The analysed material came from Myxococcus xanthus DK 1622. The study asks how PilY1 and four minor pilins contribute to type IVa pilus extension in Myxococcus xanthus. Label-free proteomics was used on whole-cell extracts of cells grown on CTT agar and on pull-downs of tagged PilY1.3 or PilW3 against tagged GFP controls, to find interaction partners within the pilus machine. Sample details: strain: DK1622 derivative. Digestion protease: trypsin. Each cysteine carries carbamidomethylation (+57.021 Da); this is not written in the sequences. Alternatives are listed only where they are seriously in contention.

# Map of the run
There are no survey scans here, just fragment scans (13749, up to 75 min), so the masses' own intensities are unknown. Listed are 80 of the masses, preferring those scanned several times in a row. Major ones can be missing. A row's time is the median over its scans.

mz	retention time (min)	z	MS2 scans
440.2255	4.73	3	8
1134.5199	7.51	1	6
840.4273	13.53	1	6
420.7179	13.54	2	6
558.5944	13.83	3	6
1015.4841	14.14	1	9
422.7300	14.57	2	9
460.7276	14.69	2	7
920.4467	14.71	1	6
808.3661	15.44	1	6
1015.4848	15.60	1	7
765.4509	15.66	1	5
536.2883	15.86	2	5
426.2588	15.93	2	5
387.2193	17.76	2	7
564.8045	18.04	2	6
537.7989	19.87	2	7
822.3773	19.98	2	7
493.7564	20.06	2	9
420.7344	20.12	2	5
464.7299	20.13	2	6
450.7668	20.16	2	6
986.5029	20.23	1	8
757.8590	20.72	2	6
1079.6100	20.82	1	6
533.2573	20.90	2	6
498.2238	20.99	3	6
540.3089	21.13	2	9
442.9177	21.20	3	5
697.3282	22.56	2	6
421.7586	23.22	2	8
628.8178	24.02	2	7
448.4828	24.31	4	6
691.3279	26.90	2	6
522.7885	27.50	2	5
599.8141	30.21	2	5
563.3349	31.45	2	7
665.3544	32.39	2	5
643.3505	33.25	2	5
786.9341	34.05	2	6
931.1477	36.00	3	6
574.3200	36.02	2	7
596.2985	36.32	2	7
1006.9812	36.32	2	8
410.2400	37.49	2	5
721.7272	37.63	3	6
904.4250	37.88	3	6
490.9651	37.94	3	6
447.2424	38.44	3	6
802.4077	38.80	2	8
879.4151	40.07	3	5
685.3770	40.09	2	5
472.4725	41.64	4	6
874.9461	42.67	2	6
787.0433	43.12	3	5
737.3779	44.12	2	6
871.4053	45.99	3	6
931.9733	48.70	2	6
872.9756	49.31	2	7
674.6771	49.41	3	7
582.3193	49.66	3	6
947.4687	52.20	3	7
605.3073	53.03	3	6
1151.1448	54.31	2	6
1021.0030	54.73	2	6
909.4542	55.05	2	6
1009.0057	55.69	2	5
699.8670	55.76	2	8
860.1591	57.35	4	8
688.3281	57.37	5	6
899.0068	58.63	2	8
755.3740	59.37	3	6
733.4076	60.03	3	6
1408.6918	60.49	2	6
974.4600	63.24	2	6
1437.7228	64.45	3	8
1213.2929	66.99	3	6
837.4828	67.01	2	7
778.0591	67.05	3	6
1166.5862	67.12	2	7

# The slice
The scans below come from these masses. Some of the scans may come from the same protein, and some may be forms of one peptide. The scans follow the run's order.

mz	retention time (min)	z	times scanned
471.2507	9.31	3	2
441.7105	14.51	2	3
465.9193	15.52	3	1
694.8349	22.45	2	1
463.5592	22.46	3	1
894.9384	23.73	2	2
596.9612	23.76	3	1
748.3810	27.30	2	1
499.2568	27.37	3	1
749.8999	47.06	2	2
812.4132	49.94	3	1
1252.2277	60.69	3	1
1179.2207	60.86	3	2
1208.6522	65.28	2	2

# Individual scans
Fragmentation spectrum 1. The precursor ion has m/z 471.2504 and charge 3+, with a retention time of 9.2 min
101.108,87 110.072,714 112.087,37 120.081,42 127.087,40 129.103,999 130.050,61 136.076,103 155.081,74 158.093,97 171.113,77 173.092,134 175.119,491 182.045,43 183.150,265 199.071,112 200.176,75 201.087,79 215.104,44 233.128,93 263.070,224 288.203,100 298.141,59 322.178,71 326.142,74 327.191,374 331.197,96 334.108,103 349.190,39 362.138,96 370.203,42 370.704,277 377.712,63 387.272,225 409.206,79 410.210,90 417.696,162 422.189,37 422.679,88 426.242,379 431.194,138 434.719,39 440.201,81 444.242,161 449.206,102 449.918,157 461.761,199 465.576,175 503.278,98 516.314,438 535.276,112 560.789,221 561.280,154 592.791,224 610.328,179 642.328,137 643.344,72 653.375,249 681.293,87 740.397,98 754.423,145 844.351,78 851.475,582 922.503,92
Putative IDs:
1. KVDM(ox)APTHEVLR (almost certain, 99%)
Protein: Lipoprotein (MXAN_2792, Q1D8L4)
Ion assignments:
101.108,87(a1) 110.072,714(imm(H)) 112.087,37(imm(R-NH3)) 120.081,42(unassigned) 127.087,40(unassigned) 129.103,999(unassigned) 130.050,61(unassigned) 136.076,103(unassigned) 155.081,74(unassigned) 158.093,97(y1-NH3) 171.113,77(unassigned) 173.092,134(unassigned) 175.119,491(y1) 182.045,43(unassigned) 183.150,265(unassigned) 199.071,112(unassigned) 200.176,75(a2) 201.087,79(unassigned) 215.104,44(internal-VD) 233.128,93(unassigned) 263.070,224(internal-DM(ox)) 288.203,100(y2) 298.141,59(unassigned) 322.178,71(unassigned) 326.142,74(unassigned) 327.191,374(y5²⁺) 331.197,96(unassigned) 334.108,103(internal-DM(ox)A) 349.190,39(unassigned) 362.138,96(internal-VDM(ox)) 370.203,42(unassigned) 370.704,277(unassigned) 377.712,63(y6²⁺) 387.272,225(y3) 409.206,79(unassigned) 410.210,90(unassigned) 417.696,162(unassigned) 422.189,37(unassigned) 422.679,88(unassigned) 426.242,379(y7²⁺) 431.194,138(unassigned) 434.719,39(unassigned) 440.201,81(b8-NH3²⁺) 444.242,161(unassigned) 449.206,102(unassigned) 449.918,157(prec-CH4SO³⁺) 461.761,199(y8²⁺) 465.576,175(prec-NH3³⁺) 503.278,98(y9-CH4SO²⁺) 516.314,438(y4) 535.276,112(y9²⁺) 560.789,221(y10-CH4SO²⁺) 561.280,154(b5) 592.791,224(y10²⁺) 610.328,179(y11-CH4SO²⁺) 642.328,137(y11²⁺) 643.344,72(unassigned) 653.375,249(y5) 681.293,87(unassigned) 740.397,98(unassigned) 754.423,145(y6) 844.351,78(unassigned) 851.475,582(y7) 922.503,92(y8)

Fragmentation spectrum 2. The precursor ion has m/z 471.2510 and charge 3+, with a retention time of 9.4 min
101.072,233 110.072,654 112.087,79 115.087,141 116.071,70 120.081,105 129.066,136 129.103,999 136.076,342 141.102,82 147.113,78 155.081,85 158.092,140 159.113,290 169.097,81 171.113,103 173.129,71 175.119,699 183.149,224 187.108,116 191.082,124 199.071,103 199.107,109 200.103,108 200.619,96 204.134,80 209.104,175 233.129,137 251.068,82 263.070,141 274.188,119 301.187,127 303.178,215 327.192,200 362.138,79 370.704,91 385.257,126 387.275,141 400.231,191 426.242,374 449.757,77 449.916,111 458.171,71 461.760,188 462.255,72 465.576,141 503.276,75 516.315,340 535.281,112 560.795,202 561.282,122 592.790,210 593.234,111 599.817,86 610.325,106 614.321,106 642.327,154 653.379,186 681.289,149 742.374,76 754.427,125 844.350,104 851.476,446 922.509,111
Same precursor as scan 1 and at about the same time. The peaks in common include that scan's y6, y7, y7²⁺, y8, y8²⁺, y9²⁺, y10²⁺ and y11²⁺.
Putative IDs:
1. KVDM(ox)APTHEVLR (almost certain, 99%)
Protein: Lipoprotein (MXAN_2792, Q1D8L4)
Ion assignments:
101.072,233(unassigned) 110.072,654(imm(H)) 112.087,79(imm(R-NH3)) 115.087,141(unassigned) 116.071,70(unassigned) 120.081,105(unassigned) 129.066,136(unassigned) 129.103,999(unassigned) 136.076,342(unassigned) 141.102,82(unassigned) 147.113,78(unassigned) 155.081,85(unassigned) 158.092,140(y1-NH3) 159.113,290(unassigned) 169.097,81(unassigned) 171.113,103(unassigned) 173.129,71(unassigned) 175.119,699(y1) 183.149,224(unassigned) 187.108,116(unassigned) 191.082,124(unassigned) 199.071,103(unassigned) 199.107,109(unassigned) 200.103,108(unassigned) 200.619,96(unassigned) 204.134,80(unassigned) 209.104,175(unassigned) 233.129,137(unassigned) 251.068,82(unassigned) 263.070,141(unassigned) 274.188,119(unassigned) 301.187,127(unassigned) 303.178,215(unassigned) 327.192,200(y5²⁺) 362.138,79(internal-VDM(ox)) 370.704,91(unassigned) 385.257,126(unassigned) 387.275,141(y3) 400.231,191(unassigned) 426.242,374(y7²⁺) 449.757,77(unassigned) 449.916,111(prec-CH4SO³⁺) 458.171,71(unassigned) 461.760,188(y8²⁺) 462.255,72(unassigned) 465.576,141(prec-NH3³⁺) 503.276,75(y9-CH4SO²⁺) 516.315,340(y4) 535.281,112(y9²⁺) 560.795,202(y10-CH4SO²⁺) 561.282,122(unassigned) 592.790,210(y10²⁺) 593.234,111(unassigned) 599.817,86(unassigned) 610.325,106(y11-CH4SO²⁺) 614.321,106(unassigned) 642.327,154(y11²⁺) 653.379,186(y5) 681.289,149(unassigned) 742.374,76(unassigned) 754.427,125(y6) 844.350,104(unassigned) 851.476,446(y7) 922.509,111(y8)

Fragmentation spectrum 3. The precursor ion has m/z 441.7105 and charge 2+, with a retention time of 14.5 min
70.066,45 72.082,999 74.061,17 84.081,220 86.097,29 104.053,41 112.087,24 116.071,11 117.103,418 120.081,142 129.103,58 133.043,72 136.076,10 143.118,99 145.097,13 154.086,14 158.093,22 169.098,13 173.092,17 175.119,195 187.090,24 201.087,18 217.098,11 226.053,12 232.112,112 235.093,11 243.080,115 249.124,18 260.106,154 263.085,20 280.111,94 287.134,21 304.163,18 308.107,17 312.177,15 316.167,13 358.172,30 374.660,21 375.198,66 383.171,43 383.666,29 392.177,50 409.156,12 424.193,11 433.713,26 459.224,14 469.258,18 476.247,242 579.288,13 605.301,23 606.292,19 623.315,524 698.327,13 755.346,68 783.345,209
Putative IDs:
1. VCFTAER (almost certain, 99%)
Protein: Lipoprotein (MXAN_2792, Q1D8L4)
Ion assignments:
70.066,45(unassigned) 72.082,999(imm(V)) 74.061,17(imm(T)) 84.081,220(unassigned) 86.097,29(unassigned) 104.053,41(unassigned) 112.087,24(imm(R-NH3)) 116.071,11(unassigned) 117.103,418(unassigned) 120.081,142(imm(F)) 129.103,58(unassigned) 133.043,72(imm(C(cam))) 136.076,10(unassigned) 143.118,99(unassigned) 145.097,13(internal-TA-CO) 154.086,14(unassigned) 158.093,22(y1-NH3) 169.098,13(unassigned) 173.092,17(internal-TA) 175.119,195(y1) 187.090,24(unassigned) 201.087,18(internal-AE) 217.098,11(unassigned) 226.053,12(unassigned) 232.112,112(a2) 235.093,11(unassigned) 243.080,115(unassigned) 249.124,18(internal-FT) 260.106,154(b2) 263.085,20(unassigned) 280.111,94(internal-CF-CO) 287.134,21(y2-NH3) 304.163,18(y2) 308.107,17(internal-CF) 312.177,15(unassigned) 316.167,13(unassigned) 358.172,30(y3-NH3) 374.660,21(unassigned) 375.198,66(y3) 383.171,43(y6-H2O²⁺) 383.666,29(y6-NH3²⁺) 392.177,50(y6²⁺) 409.156,12(internal-CFT) 424.193,11(unassigned) 433.713,26(unassigned) 459.224,14(y4-NH3) 469.258,18(unassigned) 476.247,242(y4) 579.288,13(unassigned) 605.301,23(y5-H2O) 606.292,19(y5-NH3) 623.315,524(y5) 698.327,13(unassigned) 755.346,68(unassigned) 783.345,209(y6)

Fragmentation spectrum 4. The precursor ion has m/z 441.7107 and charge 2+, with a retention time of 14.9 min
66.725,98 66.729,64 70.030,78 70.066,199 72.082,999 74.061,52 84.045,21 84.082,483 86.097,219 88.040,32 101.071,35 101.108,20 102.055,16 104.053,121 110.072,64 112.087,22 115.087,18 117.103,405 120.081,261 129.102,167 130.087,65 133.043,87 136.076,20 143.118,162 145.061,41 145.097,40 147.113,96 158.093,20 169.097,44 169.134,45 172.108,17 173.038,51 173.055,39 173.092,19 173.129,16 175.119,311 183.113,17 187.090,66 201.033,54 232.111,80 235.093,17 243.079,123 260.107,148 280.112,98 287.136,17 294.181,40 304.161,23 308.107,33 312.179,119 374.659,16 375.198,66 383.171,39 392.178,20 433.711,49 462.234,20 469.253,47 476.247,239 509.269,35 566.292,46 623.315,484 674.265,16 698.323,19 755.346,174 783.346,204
Same precursor as scan 3 and at about the same time. The peaks in common include that scan's b2, y1, y2, y3, y4, y5, y6 and y6²⁺.
Putative IDs:
1. VCFTAER (almost certain, 99%)
Protein: Lipoprotein (MXAN_2792, Q1D8L4)
Ion assignments:
66.725,98(unassigned) 66.729,64(unassigned) 70.030,78(unassigned) 70.066,199(unassigned) 72.082,999(imm(V)) 74.061,52(imm(T)) 84.045,21(imm(E-H2O)) 84.082,483(unassigned) 86.097,219(unassigned) 88.040,32(unassigned) 101.071,35(unassigned) 101.108,20(unassigned) 102.055,16(imm(E)) 104.053,121(unassigned) 110.072,64(unassigned) 112.087,22(imm(R-NH3)) 115.087,18(unassigned) 117.103,405(unassigned) 120.081,261(imm(F)) 129.102,167(unassigned) 130.087,65(unassigned) 133.043,87(imm(C(cam))) 136.076,20(unassigned) 143.118,162(unassigned) 145.061,41(unassigned) 145.097,40(internal-TA-CO) 147.113,96(unassigned) 158.093,20(y1-NH3) 169.097,44(unassigned) 169.134,45(unassigned) 172.108,17(unassigned) 173.038,51(unassigned) 173.055,39(unassigned) 173.092,19(internal-TA) 173.129,16(unassigned) 175.119,311(y1) 183.113,17(unassigned) 187.090,66(unassigned) 201.033,54(unassigned) 232.111,80(a2) 235.093,17(unassigned) 243.079,123(unassigned) 260.107,148(b2) 280.112,98(internal-CF-CO) 287.136,17(y2-NH3) 294.181,40(unassigned) 304.161,23(y2) 308.107,33(internal-CF) 312.179,119(unassigned) 374.659,16(unassigned) 375.198,66(y3) 383.171,39(y6-H2O²⁺) 392.178,20(y6²⁺) 433.711,49(unassigned) 462.234,20(unassigned) 469.253,47(unassigned) 476.247,239(y4) 509.269,35(unassigned) 566.292,46(unassigned) 623.315,484(y5) 674.265,16(unassigned) 698.323,19(unassigned) 755.346,174(unassigned) 783.346,204(y6)

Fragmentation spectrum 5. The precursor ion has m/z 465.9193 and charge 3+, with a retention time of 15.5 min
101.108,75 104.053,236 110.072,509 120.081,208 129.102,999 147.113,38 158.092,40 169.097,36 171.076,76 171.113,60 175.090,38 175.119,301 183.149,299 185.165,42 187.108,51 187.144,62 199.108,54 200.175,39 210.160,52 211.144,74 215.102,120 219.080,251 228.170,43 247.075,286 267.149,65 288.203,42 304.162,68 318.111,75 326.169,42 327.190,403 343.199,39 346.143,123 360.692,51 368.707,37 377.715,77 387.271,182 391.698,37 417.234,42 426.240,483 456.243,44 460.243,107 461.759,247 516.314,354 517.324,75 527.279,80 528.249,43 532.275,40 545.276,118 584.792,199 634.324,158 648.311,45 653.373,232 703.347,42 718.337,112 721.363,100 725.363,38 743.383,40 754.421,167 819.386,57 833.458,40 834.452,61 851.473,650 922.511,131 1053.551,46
Against scan 1, the neutral mass is about 15.99 Da lighter. Shared peaks include scan 1's y5, y5²⁺, y6, y6²⁺, y7, y7²⁺, y8 and y8²⁺. Moved by the same mass, divided by the ion's charge: scan 1's b5 to 545.28, y9²⁺ to 527.28, y10²⁺ to 584.79, y11²⁺ to 634.32.
Putative IDs:
1. KVDMAPTHEVLR (almost certain, 99%)
Protein: Lipoprotein (MXAN_2792, Q1D8L4)
Ion assignments:
101.108,75(a1) 104.053,236(imm(M)) 110.072,509(imm(H)) 120.081,208(unassigned) 129.102,999(unassigned) 147.113,38(unassigned) 158.092,40(y1-NH3) 169.097,36(internal-AP) 171.076,76(unassigned) 171.113,60(internal-PT-CO) 175.090,38(unassigned) 175.119,301(y1) 183.149,299(unassigned) 185.165,42(unassigned) 187.108,51(internal-VD-CO) 187.144,62(unassigned) 199.108,54(internal-PT) 200.175,39(a2) 210.160,52(b2-H2O) 211.144,74(b2-NH3) 215.102,120(internal-VD) 219.080,251(internal-DM-CO) 228.170,43(b2) 247.075,286(internal-DM) 267.149,65(unassigned) 288.203,42(y2) 304.162,68(unassigned) 318.111,75(internal-DMA) 326.169,42(b3-NH3) 327.190,403(y5²⁺) 343.199,39(b3) 346.143,123(internal-VDM) 360.692,51(unassigned) 368.707,37(y6-H2O²⁺) 377.715,77(y6²⁺) 387.271,182(y3) 391.698,37(unassigned) 417.234,42(y7-H2O²⁺) 426.240,483(y7²⁺) 456.243,44(unassigned) 460.243,107(prec-NH3³⁺) 461.759,247(y8²⁺) 516.314,354(y4) 517.324,75(unassigned) 527.279,80(y9²⁺) 528.249,43(b5-NH3) 532.275,40(unassigned) 545.276,118(b5) 584.792,199(y10²⁺) 634.324,158(y11²⁺) 648.311,45(unassigned) 653.373,232(y5) 703.347,42(unassigned) 718.337,112(unassigned) 721.363,100(unassigned) 725.363,38(b7-H2O) 743.383,40(b7) 754.421,167(y6) 819.386,57(unassigned) 833.458,40(y7-H2O) 834.452,61(y7-NH3) 851.473,650(y7) 922.511,131(y8) 1053.551,46(y9)

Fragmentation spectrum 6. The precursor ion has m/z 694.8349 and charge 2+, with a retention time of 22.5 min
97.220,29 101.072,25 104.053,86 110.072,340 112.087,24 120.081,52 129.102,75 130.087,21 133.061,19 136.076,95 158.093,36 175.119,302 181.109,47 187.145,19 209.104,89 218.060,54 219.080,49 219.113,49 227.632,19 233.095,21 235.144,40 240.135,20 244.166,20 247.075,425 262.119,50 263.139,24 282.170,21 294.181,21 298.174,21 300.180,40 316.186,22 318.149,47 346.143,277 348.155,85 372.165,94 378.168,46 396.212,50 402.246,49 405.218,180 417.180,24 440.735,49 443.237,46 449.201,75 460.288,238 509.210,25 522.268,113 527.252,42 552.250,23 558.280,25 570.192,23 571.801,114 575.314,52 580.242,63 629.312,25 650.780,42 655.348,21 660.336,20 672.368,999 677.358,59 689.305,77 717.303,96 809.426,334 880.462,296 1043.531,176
Putative IDs:
1. MDVYAHPDATLR (almost certain, 99%)
Protein: Serine protease (MXAN_6352, Q1CYP7)
Ion assignments:
97.220,29(unassigned) 101.072,25(unassigned) 104.053,86(imm(M)) 110.072,340(imm(H)) 112.087,24(imm(R-NH3)) 120.081,52(unassigned) 129.102,75(unassigned) 130.087,21(unassigned) 133.061,19(unassigned) 136.076,95(imm(Y)) 158.093,36(y1-NH3) 175.119,302(y1) 181.109,47(internal-AH-CO) 187.145,19(unassigned) 209.104,89(internal-AH) 218.060,54(unassigned) 219.080,49(a2) 219.113,49(unassigned) 227.632,19(unassigned) 233.095,21(unassigned) 235.144,40(internal-VY-CO) 240.135,20(unassigned) 244.166,20(unassigned) 247.075,425(b2) 262.119,50(unassigned) 263.139,24(internal-VY) 282.170,21(unassigned) 294.181,21(unassigned) 298.174,21(unassigned) 300.180,40(unassigned) 316.186,22(unassigned) 318.149,47(a3) 346.143,277(b3) 348.155,85(unassigned) 372.165,94(internal-YAH) 378.168,46(internal-DVY) 396.212,50(y7-H2O²⁺) 402.246,49(unassigned) 405.218,180(y7²⁺) 417.180,24(unassigned) 440.735,49(y8²⁺) 443.237,46(unassigned) 449.201,75(internal-DVYA) 460.288,238(y4) 509.210,25(b4) 522.268,113(y9²⁺) 527.252,42(unassigned) 552.250,23(a5) 558.280,25(unassigned) 570.192,23(unassigned) 571.801,114(y10²⁺) 575.314,52(y5) 580.242,63(b5) 629.312,25(y11²⁺) 650.780,42(unassigned) 655.348,21(y6-NH3) 660.336,20(unassigned) 672.368,999(y6) 677.358,59(unassigned) 689.305,77(a6) 717.303,96(b6) 809.426,334(y7) 880.462,296(y8) 1043.531,176(y9)

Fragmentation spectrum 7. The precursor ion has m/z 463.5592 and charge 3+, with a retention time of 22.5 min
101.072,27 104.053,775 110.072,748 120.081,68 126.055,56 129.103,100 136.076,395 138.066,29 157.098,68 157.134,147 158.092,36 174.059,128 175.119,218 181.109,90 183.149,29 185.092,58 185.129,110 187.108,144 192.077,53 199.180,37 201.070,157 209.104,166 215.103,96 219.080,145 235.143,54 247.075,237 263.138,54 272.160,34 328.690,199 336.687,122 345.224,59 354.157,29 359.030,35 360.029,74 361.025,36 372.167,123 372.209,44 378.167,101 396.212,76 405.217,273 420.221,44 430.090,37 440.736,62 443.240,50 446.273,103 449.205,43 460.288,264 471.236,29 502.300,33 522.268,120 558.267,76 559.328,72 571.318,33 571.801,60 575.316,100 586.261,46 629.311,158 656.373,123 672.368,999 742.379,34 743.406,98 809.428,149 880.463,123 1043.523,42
Same neutral mass as scan 6, at another charge and at about the same time. Shared peaks include scan 6's y7, y7²⁺, y8, y8²⁺, y9, y9²⁺, y10²⁺ and y11²⁺.
Putative IDs:
1. MDVYAHPDATLR (almost certain, 99%)
Protein: Serine protease (MXAN_6352, Q1CYP7)
Ion assignments:
101.072,27(unassigned) 104.053,775(imm(M)) 110.072,748(imm(H)) 120.081,68(unassigned) 126.055,56(unassigned) 129.103,100(unassigned) 136.076,395(imm(Y)) 138.066,29(unassigned) 157.098,68(unassigned) 157.134,147(unassigned) 158.092,36(y1-NH3) 174.059,128(unassigned) 175.119,218(y1) 181.109,90(internal-AH-CO) 183.149,29(unassigned) 185.092,58(unassigned) 185.129,110(unassigned) 187.108,144(internal-DV-CO) 192.077,53(unassigned) 199.180,37(unassigned) 201.070,157(unassigned) 209.104,166(internal-AH) 215.103,96(internal-DV) 219.080,145(a2) 235.143,54(internal-VY-CO) 247.075,237(b2) 263.138,54(internal-VY) 272.160,34(unassigned) 328.690,199(unassigned) 336.687,122(y6²⁺) 345.224,59(unassigned) 354.157,29(unassigned) 359.030,35(unassigned) 360.029,74(unassigned) 361.025,36(unassigned) 372.167,123(internal-YAH) 372.209,44(unassigned) 378.167,101(internal-DVY) 396.212,76(y7-H2O²⁺) 405.217,273(y7²⁺) 420.221,44(unassigned) 430.090,37(unassigned) 440.736,62(y8²⁺) 443.240,50(unassigned) 446.273,103(unassigned) 449.205,43(internal-DVYA) 460.288,264(y4) 471.236,29(internal-VYAH) 502.300,33(unassigned) 522.268,120(y9²⁺) 558.267,76(unassigned) 559.328,72(unassigned) 571.318,33(unassigned) 571.801,60(y10²⁺) 575.316,100(y5) 586.261,46(unassigned) 629.311,158(y11²⁺) 656.373,123(unassigned) 672.368,999(y6) 742.379,34(unassigned) 743.406,98(unassigned) 809.428,149(y7) 880.463,123(y8) 1043.523,42(y9)

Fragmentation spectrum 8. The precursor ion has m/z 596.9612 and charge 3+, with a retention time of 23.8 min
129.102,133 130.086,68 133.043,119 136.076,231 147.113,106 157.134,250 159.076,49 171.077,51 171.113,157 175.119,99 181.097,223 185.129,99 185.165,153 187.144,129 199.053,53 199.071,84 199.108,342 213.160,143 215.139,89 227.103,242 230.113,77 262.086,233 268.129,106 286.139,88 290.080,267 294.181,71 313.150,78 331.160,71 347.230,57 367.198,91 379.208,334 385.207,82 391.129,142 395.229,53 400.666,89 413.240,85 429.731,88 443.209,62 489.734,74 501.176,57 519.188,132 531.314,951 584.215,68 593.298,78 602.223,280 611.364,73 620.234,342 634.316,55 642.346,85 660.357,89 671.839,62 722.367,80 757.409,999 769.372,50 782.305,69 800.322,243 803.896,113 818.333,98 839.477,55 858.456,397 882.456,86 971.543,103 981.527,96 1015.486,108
Putative IDs:
1. CETGATPTITPEPSTVK (almost certain, 99%)
Protein: Uncharacterized protein (MXAN_7212, Q1CW98)
Ion assignments:
129.102,133(y1-H2O) 130.086,68(y1-NH3) 133.043,119(a1) 136.076,231(unassigned) 147.113,106(y1) 157.134,250(unassigned) 159.076,49(internal-TG) 171.077,51(unassigned) 171.113,157(internal-TP-CO) 175.119,99(unassigned) 181.097,223(internal-TP-H2O) 185.129,99(unassigned) 185.165,153(unassigned) 187.144,129(internal-TI-CO) 199.053,53(unassigned) 199.071,84(unassigned) 199.108,342(internal-TP) 213.160,143(unassigned) 215.139,89(internal-TI) 227.103,242(internal-PE) 230.113,77(internal-TGA) 262.086,233(a2) 268.129,106(internal-PST-H2O) 286.139,88(internal-PST) 290.080,267(b2) 294.181,71(unassigned) 313.150,78(unassigned) 331.160,71(internal-TGAT) 347.230,57(y3) 367.198,91(unassigned) 379.208,334(y7²⁺) 385.207,82(internal-PSTV) 391.129,142(b3) 395.229,53(unassigned) 400.666,89(unassigned) 413.240,85(internal-TPTI) 429.731,88(y8²⁺) 443.209,62(unassigned) 489.734,74(unassigned) 501.176,57(b5-H2O) 519.188,132(b5) 531.314,951(y5) 584.215,68(unassigned) 593.298,78(unassigned) 602.223,280(b6-H2O) 611.364,73(unassigned) 620.234,342(b6) 634.316,55(unassigned) 642.346,85(y6-H2O) 660.357,89(y6) 671.839,62(unassigned) 722.367,80(unassigned) 757.409,999(y7) 769.372,50(unassigned) 782.305,69(unassigned) 800.322,243(b8-H2O) 803.896,113(unassigned) 818.333,98(b8) 839.477,55(unassigned) 858.456,397(y8) 882.456,86(unassigned) 971.543,103(y9) 981.527,96(unassigned) 1015.486,108(unassigned)

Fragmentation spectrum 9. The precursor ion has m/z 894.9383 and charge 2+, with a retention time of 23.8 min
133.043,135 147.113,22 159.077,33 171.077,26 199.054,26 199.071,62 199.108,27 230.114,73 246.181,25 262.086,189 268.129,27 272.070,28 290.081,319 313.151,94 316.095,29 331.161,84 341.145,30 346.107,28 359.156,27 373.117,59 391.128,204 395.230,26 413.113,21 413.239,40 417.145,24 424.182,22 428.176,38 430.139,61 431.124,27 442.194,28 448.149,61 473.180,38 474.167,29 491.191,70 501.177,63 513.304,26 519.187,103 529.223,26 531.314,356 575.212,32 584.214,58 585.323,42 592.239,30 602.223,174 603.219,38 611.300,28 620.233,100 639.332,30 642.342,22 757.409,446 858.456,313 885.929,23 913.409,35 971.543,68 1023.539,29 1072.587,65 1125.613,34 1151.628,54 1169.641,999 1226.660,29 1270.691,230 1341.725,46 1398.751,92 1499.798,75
Same neutral mass as scan 8, at another charge and at about the same time. The peaks in common include scan 8's b3, b5, b6, y1, y5, y7, y8 and y9.
Putative IDs:
1. CETGATPTITPEPSTVK (almost certain, 99%)
Protein: Uncharacterized protein (MXAN_7212, Q1CW98)
Ion assignments:
133.043,135(a1) 147.113,22(y1) 159.077,33(internal-TG) 171.077,26(unassigned) 199.054,26(unassigned) 199.071,62(unassigned) 199.108,27(internal-TP) 230.114,73(internal-TGA) 246.181,25(y2) 262.086,189(a2) 268.129,27(unassigned) 272.070,28(b2-H2O) 290.081,319(b2) 313.151,94(unassigned) 316.095,29(unassigned) 331.161,84(internal-TGAT) 341.145,30(unassigned) 346.107,28(unassigned) 359.156,27(internal-ETGA) 373.117,59(b3-H2O) 391.128,204(b3) 395.230,26(unassigned) 413.113,21(unassigned) 413.239,40(internal-TPTI) 417.145,24(unassigned) 424.182,22(unassigned) 428.176,38(unassigned) 430.139,61(b4-H2O) 431.124,27(unassigned) 442.194,28(unassigned) 448.149,61(b4) 473.180,38(unassigned) 474.167,29(unassigned) 491.191,70(a5) 501.177,63(b5-H2O) 513.304,26(y5-H2O) 519.187,103(b5) 529.223,26(unassigned) 531.314,356(y5) 575.212,32(unassigned) 584.214,58(unassigned) 585.323,42(y11²⁺) 592.239,30(a6) 602.223,174(b6-H2O) 603.219,38(unassigned) 611.300,28(internal-PEPSTV) 620.233,100(b6) 639.332,30(internal-PTITPE) 642.342,22(y6-H2O) 757.409,446(y7) 858.456,313(y8) 885.929,23(prec-H2O²⁺) 913.409,35(b9-H2O) 971.543,68(y9) 1023.539,29(unassigned) 1072.587,65(y10) 1125.613,34(unassigned) 1151.628,54(y11-H2O) 1169.641,999(y11) 1226.660,29(unassigned) 1270.691,230(y12) 1341.725,46(y13) 1398.751,92(y14) 1499.798,75(y15)

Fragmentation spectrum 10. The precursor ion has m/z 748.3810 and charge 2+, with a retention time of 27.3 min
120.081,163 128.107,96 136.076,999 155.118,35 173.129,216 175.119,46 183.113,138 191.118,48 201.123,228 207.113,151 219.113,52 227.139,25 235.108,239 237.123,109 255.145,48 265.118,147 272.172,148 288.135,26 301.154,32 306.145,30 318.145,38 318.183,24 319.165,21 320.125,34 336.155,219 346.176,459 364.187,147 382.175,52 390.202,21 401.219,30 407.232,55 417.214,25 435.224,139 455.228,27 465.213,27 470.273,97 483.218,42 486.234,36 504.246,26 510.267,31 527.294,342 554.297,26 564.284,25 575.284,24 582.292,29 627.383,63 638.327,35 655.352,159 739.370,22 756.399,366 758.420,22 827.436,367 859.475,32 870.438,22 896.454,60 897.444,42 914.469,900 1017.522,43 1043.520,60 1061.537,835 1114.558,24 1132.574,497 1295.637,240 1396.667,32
Putative IDs:
1. VTYAFSATQGPTPR (almost certain, 99%)
Protein: Lipoprotein (MXAN_2792, Q1D8L4)
Ion assignments:
120.081,163(imm(F)) 128.107,96(unassigned) 136.076,999(imm(Y)) 155.118,35(unassigned) 173.129,216(a2) 175.119,46(y1) 183.113,138(b2-H2O) 191.118,48(internal-AF-CO) 201.123,228(b2) 207.113,151(internal-YA-CO) 219.113,52(internal-AF) 227.139,25(unassigned) 235.108,239(internal-YA) 237.123,109(internal-TY-CO) 255.145,48(y2-NH3) 265.118,147(internal-TY) 272.172,148(y2) 288.135,26(internal-AFS-H2O) 301.154,32(unassigned) 306.145,30(internal-AFS) 318.145,38(internal-TYA-H2O) 318.183,24(unassigned) 319.165,21(unassigned) 320.125,34(unassigned) 336.155,219(internal-TYA) 346.176,459(b3-H2O) 364.187,147(b3) 382.175,52(internal-YAF) 390.202,21(unassigned) 401.219,30(unassigned) 407.232,55(a4) 417.214,25(b4-H2O) 435.224,139(b4) 455.228,27(unassigned) 465.213,27(unassigned) 470.273,97(y4) 483.218,42(unassigned) 486.234,36(unassigned) 504.246,26(unassigned) 510.267,31(y5-NH3) 527.294,342(y5) 554.297,26(a5) 564.284,25(b5-H2O) 575.284,24(unassigned) 582.292,29(b5) 627.383,63(unassigned) 638.327,35(y6-NH3) 655.352,159(y6) 739.370,22(prec-H2O²⁺) 756.399,366(y7) 758.420,22(unassigned) 827.436,367(y8) 859.475,32(unassigned) 870.438,22(unassigned) 896.454,60(y9-H2O) 897.444,42(y9-NH3) 914.469,900(y9) 1017.522,43(unassigned) 1043.520,60(y10-H2O) 1061.537,835(y10) 1114.558,24(y11-H2O) 1132.574,497(y11) 1295.637,240(y12) 1396.667,32(unassigned)

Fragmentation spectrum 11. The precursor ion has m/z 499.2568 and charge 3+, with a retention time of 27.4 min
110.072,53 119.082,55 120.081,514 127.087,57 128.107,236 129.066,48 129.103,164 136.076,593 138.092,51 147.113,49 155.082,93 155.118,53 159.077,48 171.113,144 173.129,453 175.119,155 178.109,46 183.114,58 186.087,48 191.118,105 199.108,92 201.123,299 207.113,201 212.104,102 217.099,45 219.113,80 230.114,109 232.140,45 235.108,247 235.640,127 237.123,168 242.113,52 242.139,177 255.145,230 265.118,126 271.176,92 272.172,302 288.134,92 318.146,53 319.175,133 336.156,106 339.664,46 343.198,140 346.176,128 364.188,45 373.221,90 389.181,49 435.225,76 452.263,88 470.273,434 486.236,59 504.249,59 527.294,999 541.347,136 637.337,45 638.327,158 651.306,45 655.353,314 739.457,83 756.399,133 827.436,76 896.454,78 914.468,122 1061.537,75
The same neutral mass as scan 10, at another charge and at about the same time. Recurring here: that scan's y2, y4, y5, y6, y7, y8, y9 and y10.
Putative IDs:
1. VTYAFSATQGPTPR (almost certain, 99%)
Protein: Lipoprotein (MXAN_2792, Q1D8L4)
Ion assignments:
110.072,53(unassigned) 119.082,55(unassigned) 120.081,514(imm(F)) 127.087,57(internal-GP-CO) 128.107,236(unassigned) 129.066,48(unassigned) 129.103,164(unassigned) 136.076,593(imm(Y)) 138.092,51(unassigned) 147.113,49(unassigned) 155.082,93(internal-GP) 155.118,53(unassigned) 159.077,48(internal-SA) 171.113,144(internal-PT-CO) 173.129,453(a2) 175.119,155(y1) 178.109,46(y3-H2O²⁺) 183.114,58(b2-H2O) 186.087,48(internal-QG) 191.118,105(internal-AF-CO) 199.108,92(internal-PT) 201.123,299(b2) 207.113,201(internal-YA-CO) 212.104,102(internal-TQ-H2O) 217.099,45(unassigned) 219.113,80(internal-AF) 230.114,109(internal-TQ) 232.140,45(unassigned) 235.108,247(internal-YA) 235.640,127(y4²⁺) 237.123,168(internal-TY-CO) 242.113,52(unassigned) 242.139,177(unassigned) 255.145,230(y2-NH3) 265.118,126(internal-TY) 271.176,92(unassigned) 272.172,302(y2) 288.134,92(unassigned) 318.146,53(internal-TYA-H2O) 319.175,133(y6-H2O²⁺) 336.156,106(internal-TYA) 339.664,46(unassigned) 343.198,140(unassigned) 346.176,128(b3-H2O) 364.188,45(b3) 373.221,90(y3) 389.181,49(unassigned) 435.225,76(b4) 452.263,88(y4-H2O) 470.273,434(y4) 486.236,59(unassigned) 504.249,59(unassigned) 527.294,999(y5) 541.347,136(unassigned) 637.337,45(y6-H2O) 638.327,158(y6-NH3) 651.306,45(unassigned) 655.353,314(y6) 739.457,83(unassigned) 756.399,133(y7) 827.436,76(y8) 896.454,78(y9-H2O) 914.468,122(y9) 1061.537,75(y10)

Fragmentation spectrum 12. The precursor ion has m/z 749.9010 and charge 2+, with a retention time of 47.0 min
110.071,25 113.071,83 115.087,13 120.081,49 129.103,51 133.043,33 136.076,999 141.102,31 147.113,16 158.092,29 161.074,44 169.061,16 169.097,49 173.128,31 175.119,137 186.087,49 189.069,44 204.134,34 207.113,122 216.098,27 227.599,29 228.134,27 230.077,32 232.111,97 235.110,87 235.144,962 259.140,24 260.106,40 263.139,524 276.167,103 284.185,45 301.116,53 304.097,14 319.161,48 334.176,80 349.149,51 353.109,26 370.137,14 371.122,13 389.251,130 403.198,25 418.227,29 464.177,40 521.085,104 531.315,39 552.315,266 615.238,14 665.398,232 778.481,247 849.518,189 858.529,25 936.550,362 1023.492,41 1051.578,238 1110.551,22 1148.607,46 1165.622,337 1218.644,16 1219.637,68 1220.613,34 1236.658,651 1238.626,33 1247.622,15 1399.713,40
Putative IDs:
1. VYANDSALLYLTR (almost certain, 99%)
Protein: Lipoprotein (MXAN_2792, Q1D8L4)
Ion assignments:
110.071,25(unassigned) 113.071,83(unassigned) 115.087,13(unassigned) 120.081,49(unassigned) 129.103,51(unassigned) 133.043,33(unassigned) 136.076,999(imm(Y)) 141.102,31(unassigned) 147.113,16(unassigned) 158.092,29(y1-NH3) 161.074,44(unassigned) 169.061,16(unassigned) 169.097,49(unassigned) 173.128,31(unassigned) 175.119,137(y1) 186.087,49(internal-AN) 189.069,44(unassigned) 204.134,34(unassigned) 207.113,122(internal-YA-CO) 216.098,27(unassigned) 227.599,29(unassigned) 228.134,27(unassigned) 230.077,32(internal-ND) 232.111,97(unassigned) 235.110,87(internal-YA) 235.144,962(a2) 259.140,24(y2-NH3) 260.106,40(unassigned) 263.139,524(b2) 276.167,103(y2) 284.185,45(unassigned) 301.116,53(internal-AND) 304.097,14(unassigned) 319.161,48(unassigned) 334.176,80(b3) 349.149,51(internal-YAN) 353.109,26(unassigned) 370.137,14(unassigned) 371.122,13(unassigned) 389.251,130(y3) 403.198,25(unassigned) 418.227,29(unassigned) 464.177,40(internal-YAND) 521.085,104(unassigned) 531.315,39(unassigned) 552.315,266(y4) 615.238,14(unassigned) 665.398,232(y5) 778.481,247(y6) 849.518,189(y7) 858.529,25(unassigned) 936.550,362(y8) 1023.492,41(unassigned) 1051.578,238(y9) 1110.551,22(b10) 1148.607,46(unassigned) 1165.622,337(y10) 1218.644,16(y11-H2O) 1219.637,68(y11-NH3) 1220.613,34(unassigned) 1236.658,651(y11) 1238.626,33(unassigned) 1247.622,15(unassigned) 1399.713,40(y12)

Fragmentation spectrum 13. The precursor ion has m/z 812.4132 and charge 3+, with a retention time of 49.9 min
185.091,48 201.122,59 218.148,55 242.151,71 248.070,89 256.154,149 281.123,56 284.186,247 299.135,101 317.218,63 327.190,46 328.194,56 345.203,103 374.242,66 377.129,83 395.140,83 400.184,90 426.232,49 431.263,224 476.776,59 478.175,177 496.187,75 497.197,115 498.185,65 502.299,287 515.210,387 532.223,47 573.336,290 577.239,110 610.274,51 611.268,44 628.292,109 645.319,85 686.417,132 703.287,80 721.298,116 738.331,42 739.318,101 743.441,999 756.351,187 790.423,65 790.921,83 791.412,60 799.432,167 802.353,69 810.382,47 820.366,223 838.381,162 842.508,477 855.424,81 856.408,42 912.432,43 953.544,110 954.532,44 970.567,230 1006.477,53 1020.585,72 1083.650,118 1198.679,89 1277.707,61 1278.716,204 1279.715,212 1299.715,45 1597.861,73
Putative IDs:
1. CSFTVSGVPSNTDLQVGLAAGGGLK (almost certain, 99%)
Protein: Uncharacterized protein (MXAN_7212, Q1CW98)
Ion assignments:
185.091,48(internal-PS) 201.122,59(internal-TV) 218.148,55(unassigned) 242.151,71(internal-LQ) 248.070,89(b2) 256.154,149(unassigned) 281.123,56(internal-PSN-H2O) 284.186,247(unassigned) 299.135,101(internal-PSN) 317.218,63(y3) 327.190,46(unassigned) 328.194,56(unassigned) 345.203,103(unassigned) 374.242,66(y4) 377.129,83(b3-H2O) 395.140,83(b3) 400.184,90(internal-PSNT) 426.232,49(unassigned) 431.263,224(y5) 476.776,59(unassigned) 478.175,177(b4-H2O) 496.187,75(b4) 497.197,115(unassigned) 498.185,65(unassigned) 502.299,287(y6) 515.210,387(internal-PSNTD) 532.223,47(unassigned) 573.336,290(y7) 577.239,110(b5-H2O) 610.274,51(unassigned) 611.268,44(unassigned) 628.292,109(internal-PSNTDL) 645.319,85(unassigned) 686.417,132(y8) 703.287,80(unassigned) 721.298,116(b7-H2O) 738.331,42(unassigned) 739.318,101(unassigned) 743.441,999(y9) 756.351,187(unassigned) 790.423,65(y17-H2O²⁺) 790.921,83(y17-NH3²⁺) 791.412,60(unassigned) 799.432,167(y17²⁺) 802.353,69(unassigned) 810.382,47(a8) 820.366,223(b8-H2O) 838.381,162(b8) 842.508,477(y10) 855.424,81(unassigned) 856.408,42(unassigned) 912.432,43(unassigned) 953.544,110(y11-NH3) 954.532,44(unassigned) 970.567,230(y11) 1006.477,53(unassigned) 1020.585,72(unassigned) 1083.650,118(y12) 1198.679,89(y13) 1277.707,61(unassigned) 1278.716,204(unassigned) 1279.715,212(unassigned) 1299.715,45(y14) 1597.861,73(y17)

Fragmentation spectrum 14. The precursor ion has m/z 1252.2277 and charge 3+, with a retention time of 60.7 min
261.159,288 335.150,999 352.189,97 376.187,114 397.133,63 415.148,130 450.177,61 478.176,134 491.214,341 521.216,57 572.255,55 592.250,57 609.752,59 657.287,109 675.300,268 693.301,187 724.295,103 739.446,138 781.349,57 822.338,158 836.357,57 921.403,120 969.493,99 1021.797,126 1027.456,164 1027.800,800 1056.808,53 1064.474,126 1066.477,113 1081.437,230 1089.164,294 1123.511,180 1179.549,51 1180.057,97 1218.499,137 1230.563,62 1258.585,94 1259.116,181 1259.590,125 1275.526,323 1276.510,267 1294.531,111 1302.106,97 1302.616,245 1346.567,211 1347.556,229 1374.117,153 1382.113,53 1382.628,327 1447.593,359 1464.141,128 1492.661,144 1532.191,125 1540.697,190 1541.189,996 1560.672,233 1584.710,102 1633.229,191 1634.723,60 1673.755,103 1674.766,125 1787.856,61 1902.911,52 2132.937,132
Putative IDs:
1. FIDDPSPGYCSGTLIDDDLLLTAGHCVETAADCR (almost certain, 99%)
Protein: Serine protease (MXAN_6352, Q1CYP7)
Ion assignments:
261.159,288(b2) 335.150,999(y2) 352.189,97(unassigned) 376.187,114(b3) 397.133,63(unassigned) 415.148,130(internal-DDPS) 450.177,61(y3) 478.176,134(internal-PGYC) 491.214,341(b4) 521.216,57(y4) 572.255,55(unassigned) 592.250,57(y5) 609.752,59(y10²⁺) 657.287,109(b6-H2O) 675.300,268(b6) 693.301,187(y6) 724.295,103(y13²⁺) 739.446,138(unassigned) 781.349,57(unassigned) 822.338,158(y7) 836.357,57(unassigned) 921.403,120(y8) 969.493,99(unassigned) 1021.797,126(unassigned) 1027.456,164(unassigned) 1027.800,800(unassigned) 1056.808,53(unassigned) 1064.474,126(unassigned) 1066.477,113(y19²⁺) 1081.437,230(y9) 1089.164,294(unassigned) 1123.511,180(unassigned) 1179.549,51(y21²⁺) 1180.057,97(y21²⁺ M+1) 1218.499,137(y10) 1230.563,62(unassigned) 1258.585,94(y23²⁺) 1259.116,181(unassigned) 1259.590,125(unassigned) 1275.526,323(y11) 1276.510,267(unassigned) 1294.531,111(unassigned) 1302.106,97(y24²⁺) 1302.616,245(y24²⁺ M+1) 1346.567,211(y12) 1347.556,229(unassigned) 1374.117,153(unassigned) 1382.113,53(y25²⁺) 1382.628,327(unassigned) 1447.593,359(y13) 1464.141,128(unassigned) 1492.661,144(b14-H2O) 1532.191,125(y28-NH3²⁺) 1540.697,190(y28²⁺) 1541.189,996(unassigned) 1560.672,233(y14) 1584.710,102(unassigned) 1633.229,191(unassigned) 1634.723,60(unassigned) 1673.755,103(y15) 1674.766,125(y15 M+1) 1787.856,61(unassigned) 1902.911,52(unassigned) 2132.937,132(unassigned)

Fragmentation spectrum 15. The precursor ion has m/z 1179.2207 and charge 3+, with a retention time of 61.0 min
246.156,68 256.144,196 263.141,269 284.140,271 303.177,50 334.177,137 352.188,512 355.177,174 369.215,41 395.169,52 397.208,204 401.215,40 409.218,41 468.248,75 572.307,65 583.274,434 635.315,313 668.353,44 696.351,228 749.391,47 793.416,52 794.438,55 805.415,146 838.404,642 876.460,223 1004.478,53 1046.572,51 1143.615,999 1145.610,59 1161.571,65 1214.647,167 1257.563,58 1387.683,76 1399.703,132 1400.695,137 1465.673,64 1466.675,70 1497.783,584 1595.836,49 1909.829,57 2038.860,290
Putative IDs:
1. TEDLEGTQHVFMDTYAAEPWAPGLAGLPYEAR (highly likely, 90%)
Protein: Lipoprotein (MXAN_2792, Q1D8L4)
Ion assignments:
246.156,68(y2) 256.144,196(internal-PW-CO) 263.141,269(unassigned) 284.140,271(internal-PW) 303.177,50(unassigned) 334.177,137(unassigned) 352.188,512(unassigned) 355.177,174(internal-PWA) 369.215,41(unassigned) 395.169,52(unassigned) 397.208,204(unassigned) 401.215,40(unassigned) 409.218,41(unassigned) 468.248,75(unassigned) 572.307,65(y11²⁺) 583.274,434(unassigned) 635.315,313(y5) 668.353,44(unassigned) 696.351,228(unassigned) 749.391,47(y14²⁺) 793.416,52(unassigned) 794.438,55(unassigned) 805.415,146(y7) 838.404,642(unassigned) 876.460,223(y8) 1004.478,53(unassigned) 1046.572,51(y10) 1143.615,999(y11) 1145.610,59(unassigned) 1161.571,65(unassigned) 1214.647,167(y12) 1257.563,58(b11) 1387.683,76(unassigned) 1399.703,132(unassigned) 1400.695,137(unassigned) 1465.673,64(y27-H2O²⁺) 1466.675,70(unassigned) 1497.783,584(y14) 1595.836,49(unassigned) 1909.829,57(b17) 2038.860,290(b18)

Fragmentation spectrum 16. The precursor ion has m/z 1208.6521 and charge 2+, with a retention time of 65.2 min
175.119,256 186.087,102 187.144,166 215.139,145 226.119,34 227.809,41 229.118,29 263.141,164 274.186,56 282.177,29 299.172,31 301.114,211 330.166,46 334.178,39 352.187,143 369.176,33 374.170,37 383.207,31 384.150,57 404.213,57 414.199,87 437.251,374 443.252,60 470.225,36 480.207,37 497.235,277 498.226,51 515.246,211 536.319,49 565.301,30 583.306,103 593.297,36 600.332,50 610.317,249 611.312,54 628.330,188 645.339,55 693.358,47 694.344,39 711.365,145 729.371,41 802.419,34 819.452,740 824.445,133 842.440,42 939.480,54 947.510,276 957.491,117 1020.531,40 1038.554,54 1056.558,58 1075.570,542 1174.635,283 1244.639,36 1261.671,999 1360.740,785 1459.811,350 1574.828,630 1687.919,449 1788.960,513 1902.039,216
Putative IDs:
1. TLDGQLTLDVVSVQQPWVYVR (almost certain, 99%)
Protein: Lipoprotein (MXAN_2792, Q1D8L4)
Ion assignments:
175.119,256(y1) 186.087,102(internal-GQ) 187.144,166(a2) 215.139,145(b2) 226.119,34(internal-QP) 227.809,41(unassigned) 229.118,29(internal-LD) 263.141,164(internal-VY) 274.186,56(y2) 282.177,29(unassigned) 299.172,31(internal-GQL) 301.114,211(internal-DGQ) 330.166,46(b3) 334.178,39(unassigned) 352.187,143(unassigned) 369.176,33(b4-H2O) 374.170,37(unassigned) 383.207,31(internal-PWV) 384.150,57(unassigned) 404.213,57(unassigned) 414.199,87(internal-LDGQ) 437.251,374(y3) 443.252,60(internal-LTLD) 470.225,36(unassigned) 480.207,37(unassigned) 497.235,277(b5-H2O) 498.226,51(unassigned) 515.246,211(b5) 536.319,49(y4) 565.301,30(unassigned) 583.306,103(unassigned) 593.297,36(unassigned) 600.332,50(a6) 610.317,249(b6-H2O) 611.312,54(unassigned) 628.330,188(b6) 645.339,55(internal-PWVYV) 693.358,47(unassigned) 694.344,39(unassigned) 711.365,145(b7-H2O) 729.371,41(unassigned) 802.419,34(y6-NH3) 819.452,740(y6) 824.445,133(b8-H2O) 842.440,42(unassigned) 939.480,54(b9-H2O) 947.510,276(y7) 957.491,117(b9) 1020.531,40(unassigned) 1038.554,54(b10-H2O) 1056.558,58(b10) 1075.570,542(y8) 1174.635,283(y9) 1244.639,36(y10-NH3) 1261.671,999(y10) 1360.740,785(y11) 1459.811,350(y12) 1574.828,630(y13) 1687.919,449(y14) 1788.960,513(y15) 1902.039,216(y16)

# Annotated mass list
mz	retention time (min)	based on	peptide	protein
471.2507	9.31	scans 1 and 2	KVDM(ox)APTHEVLR	Lipoprotein (Q1D8L4)
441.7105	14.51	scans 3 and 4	VCFTAER	Lipoprotein (Q1D8L4)
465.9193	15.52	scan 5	KVDMAPTHEVLR	Lipoprotein (Q1D8L4)
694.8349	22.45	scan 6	MDVYAHPDATLR	Serine protease (Q1CYP7)
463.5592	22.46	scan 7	MDVYAHPDATLR	Serine protease (Q1CYP7)
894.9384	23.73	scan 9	CETGATPTITPEPSTVK	Uncharacterized protein (Q1CW98)
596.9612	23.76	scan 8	CETGATPTITPEPSTVK	Uncharacterized protein (Q1CW98)
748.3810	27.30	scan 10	VTYAFSATQGPTPR	Lipoprotein (Q1D8L4)
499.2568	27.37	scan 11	VTYAFSATQGPTPR	Lipoprotein (Q1D8L4)
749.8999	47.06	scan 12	VYANDSALLYLTR	Lipoprotein (Q1D8L4)
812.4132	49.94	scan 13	CSFTVSGVPSNTDLQVGLAAGGGLK	Uncharacterized protein (Q1CW98)
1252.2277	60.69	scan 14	FIDDPSPGYCSGTLIDDDLLLTAGHCVETAADCR	Serine protease (Q1CYP7)
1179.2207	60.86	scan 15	TEDLEGTQHVFMDTYAAEPWAPGLAGLPYEAR	Lipoprotein (Q1D8L4)
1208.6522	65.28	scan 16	TLDGQLTLDVVSVQQPWVYVR	Lipoprotein (Q1D8L4)

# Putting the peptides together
- Scans 1, 2, 3, 4, 5, 10, 11, 12, 15 and 16: 6 peptides of Lipoprotein (MXAN_2792, Q1D8L4). These scans cover residues 60-73, 80-100, 172-184, 236-254 and 325-356 of its 392 residues.
- Scans 6, 7 and 14: 2 peptides of Serine protease (MXAN_6352, Q1CYP7). These scans cover residues 51-62 and 105-138 of its 545 residues.
- Scans 8, 9 and 13: 2 peptides of Uncharacterized protein (MXAN_7212, Q1CW98). These scans cover residues 90-131 of its 148 residues.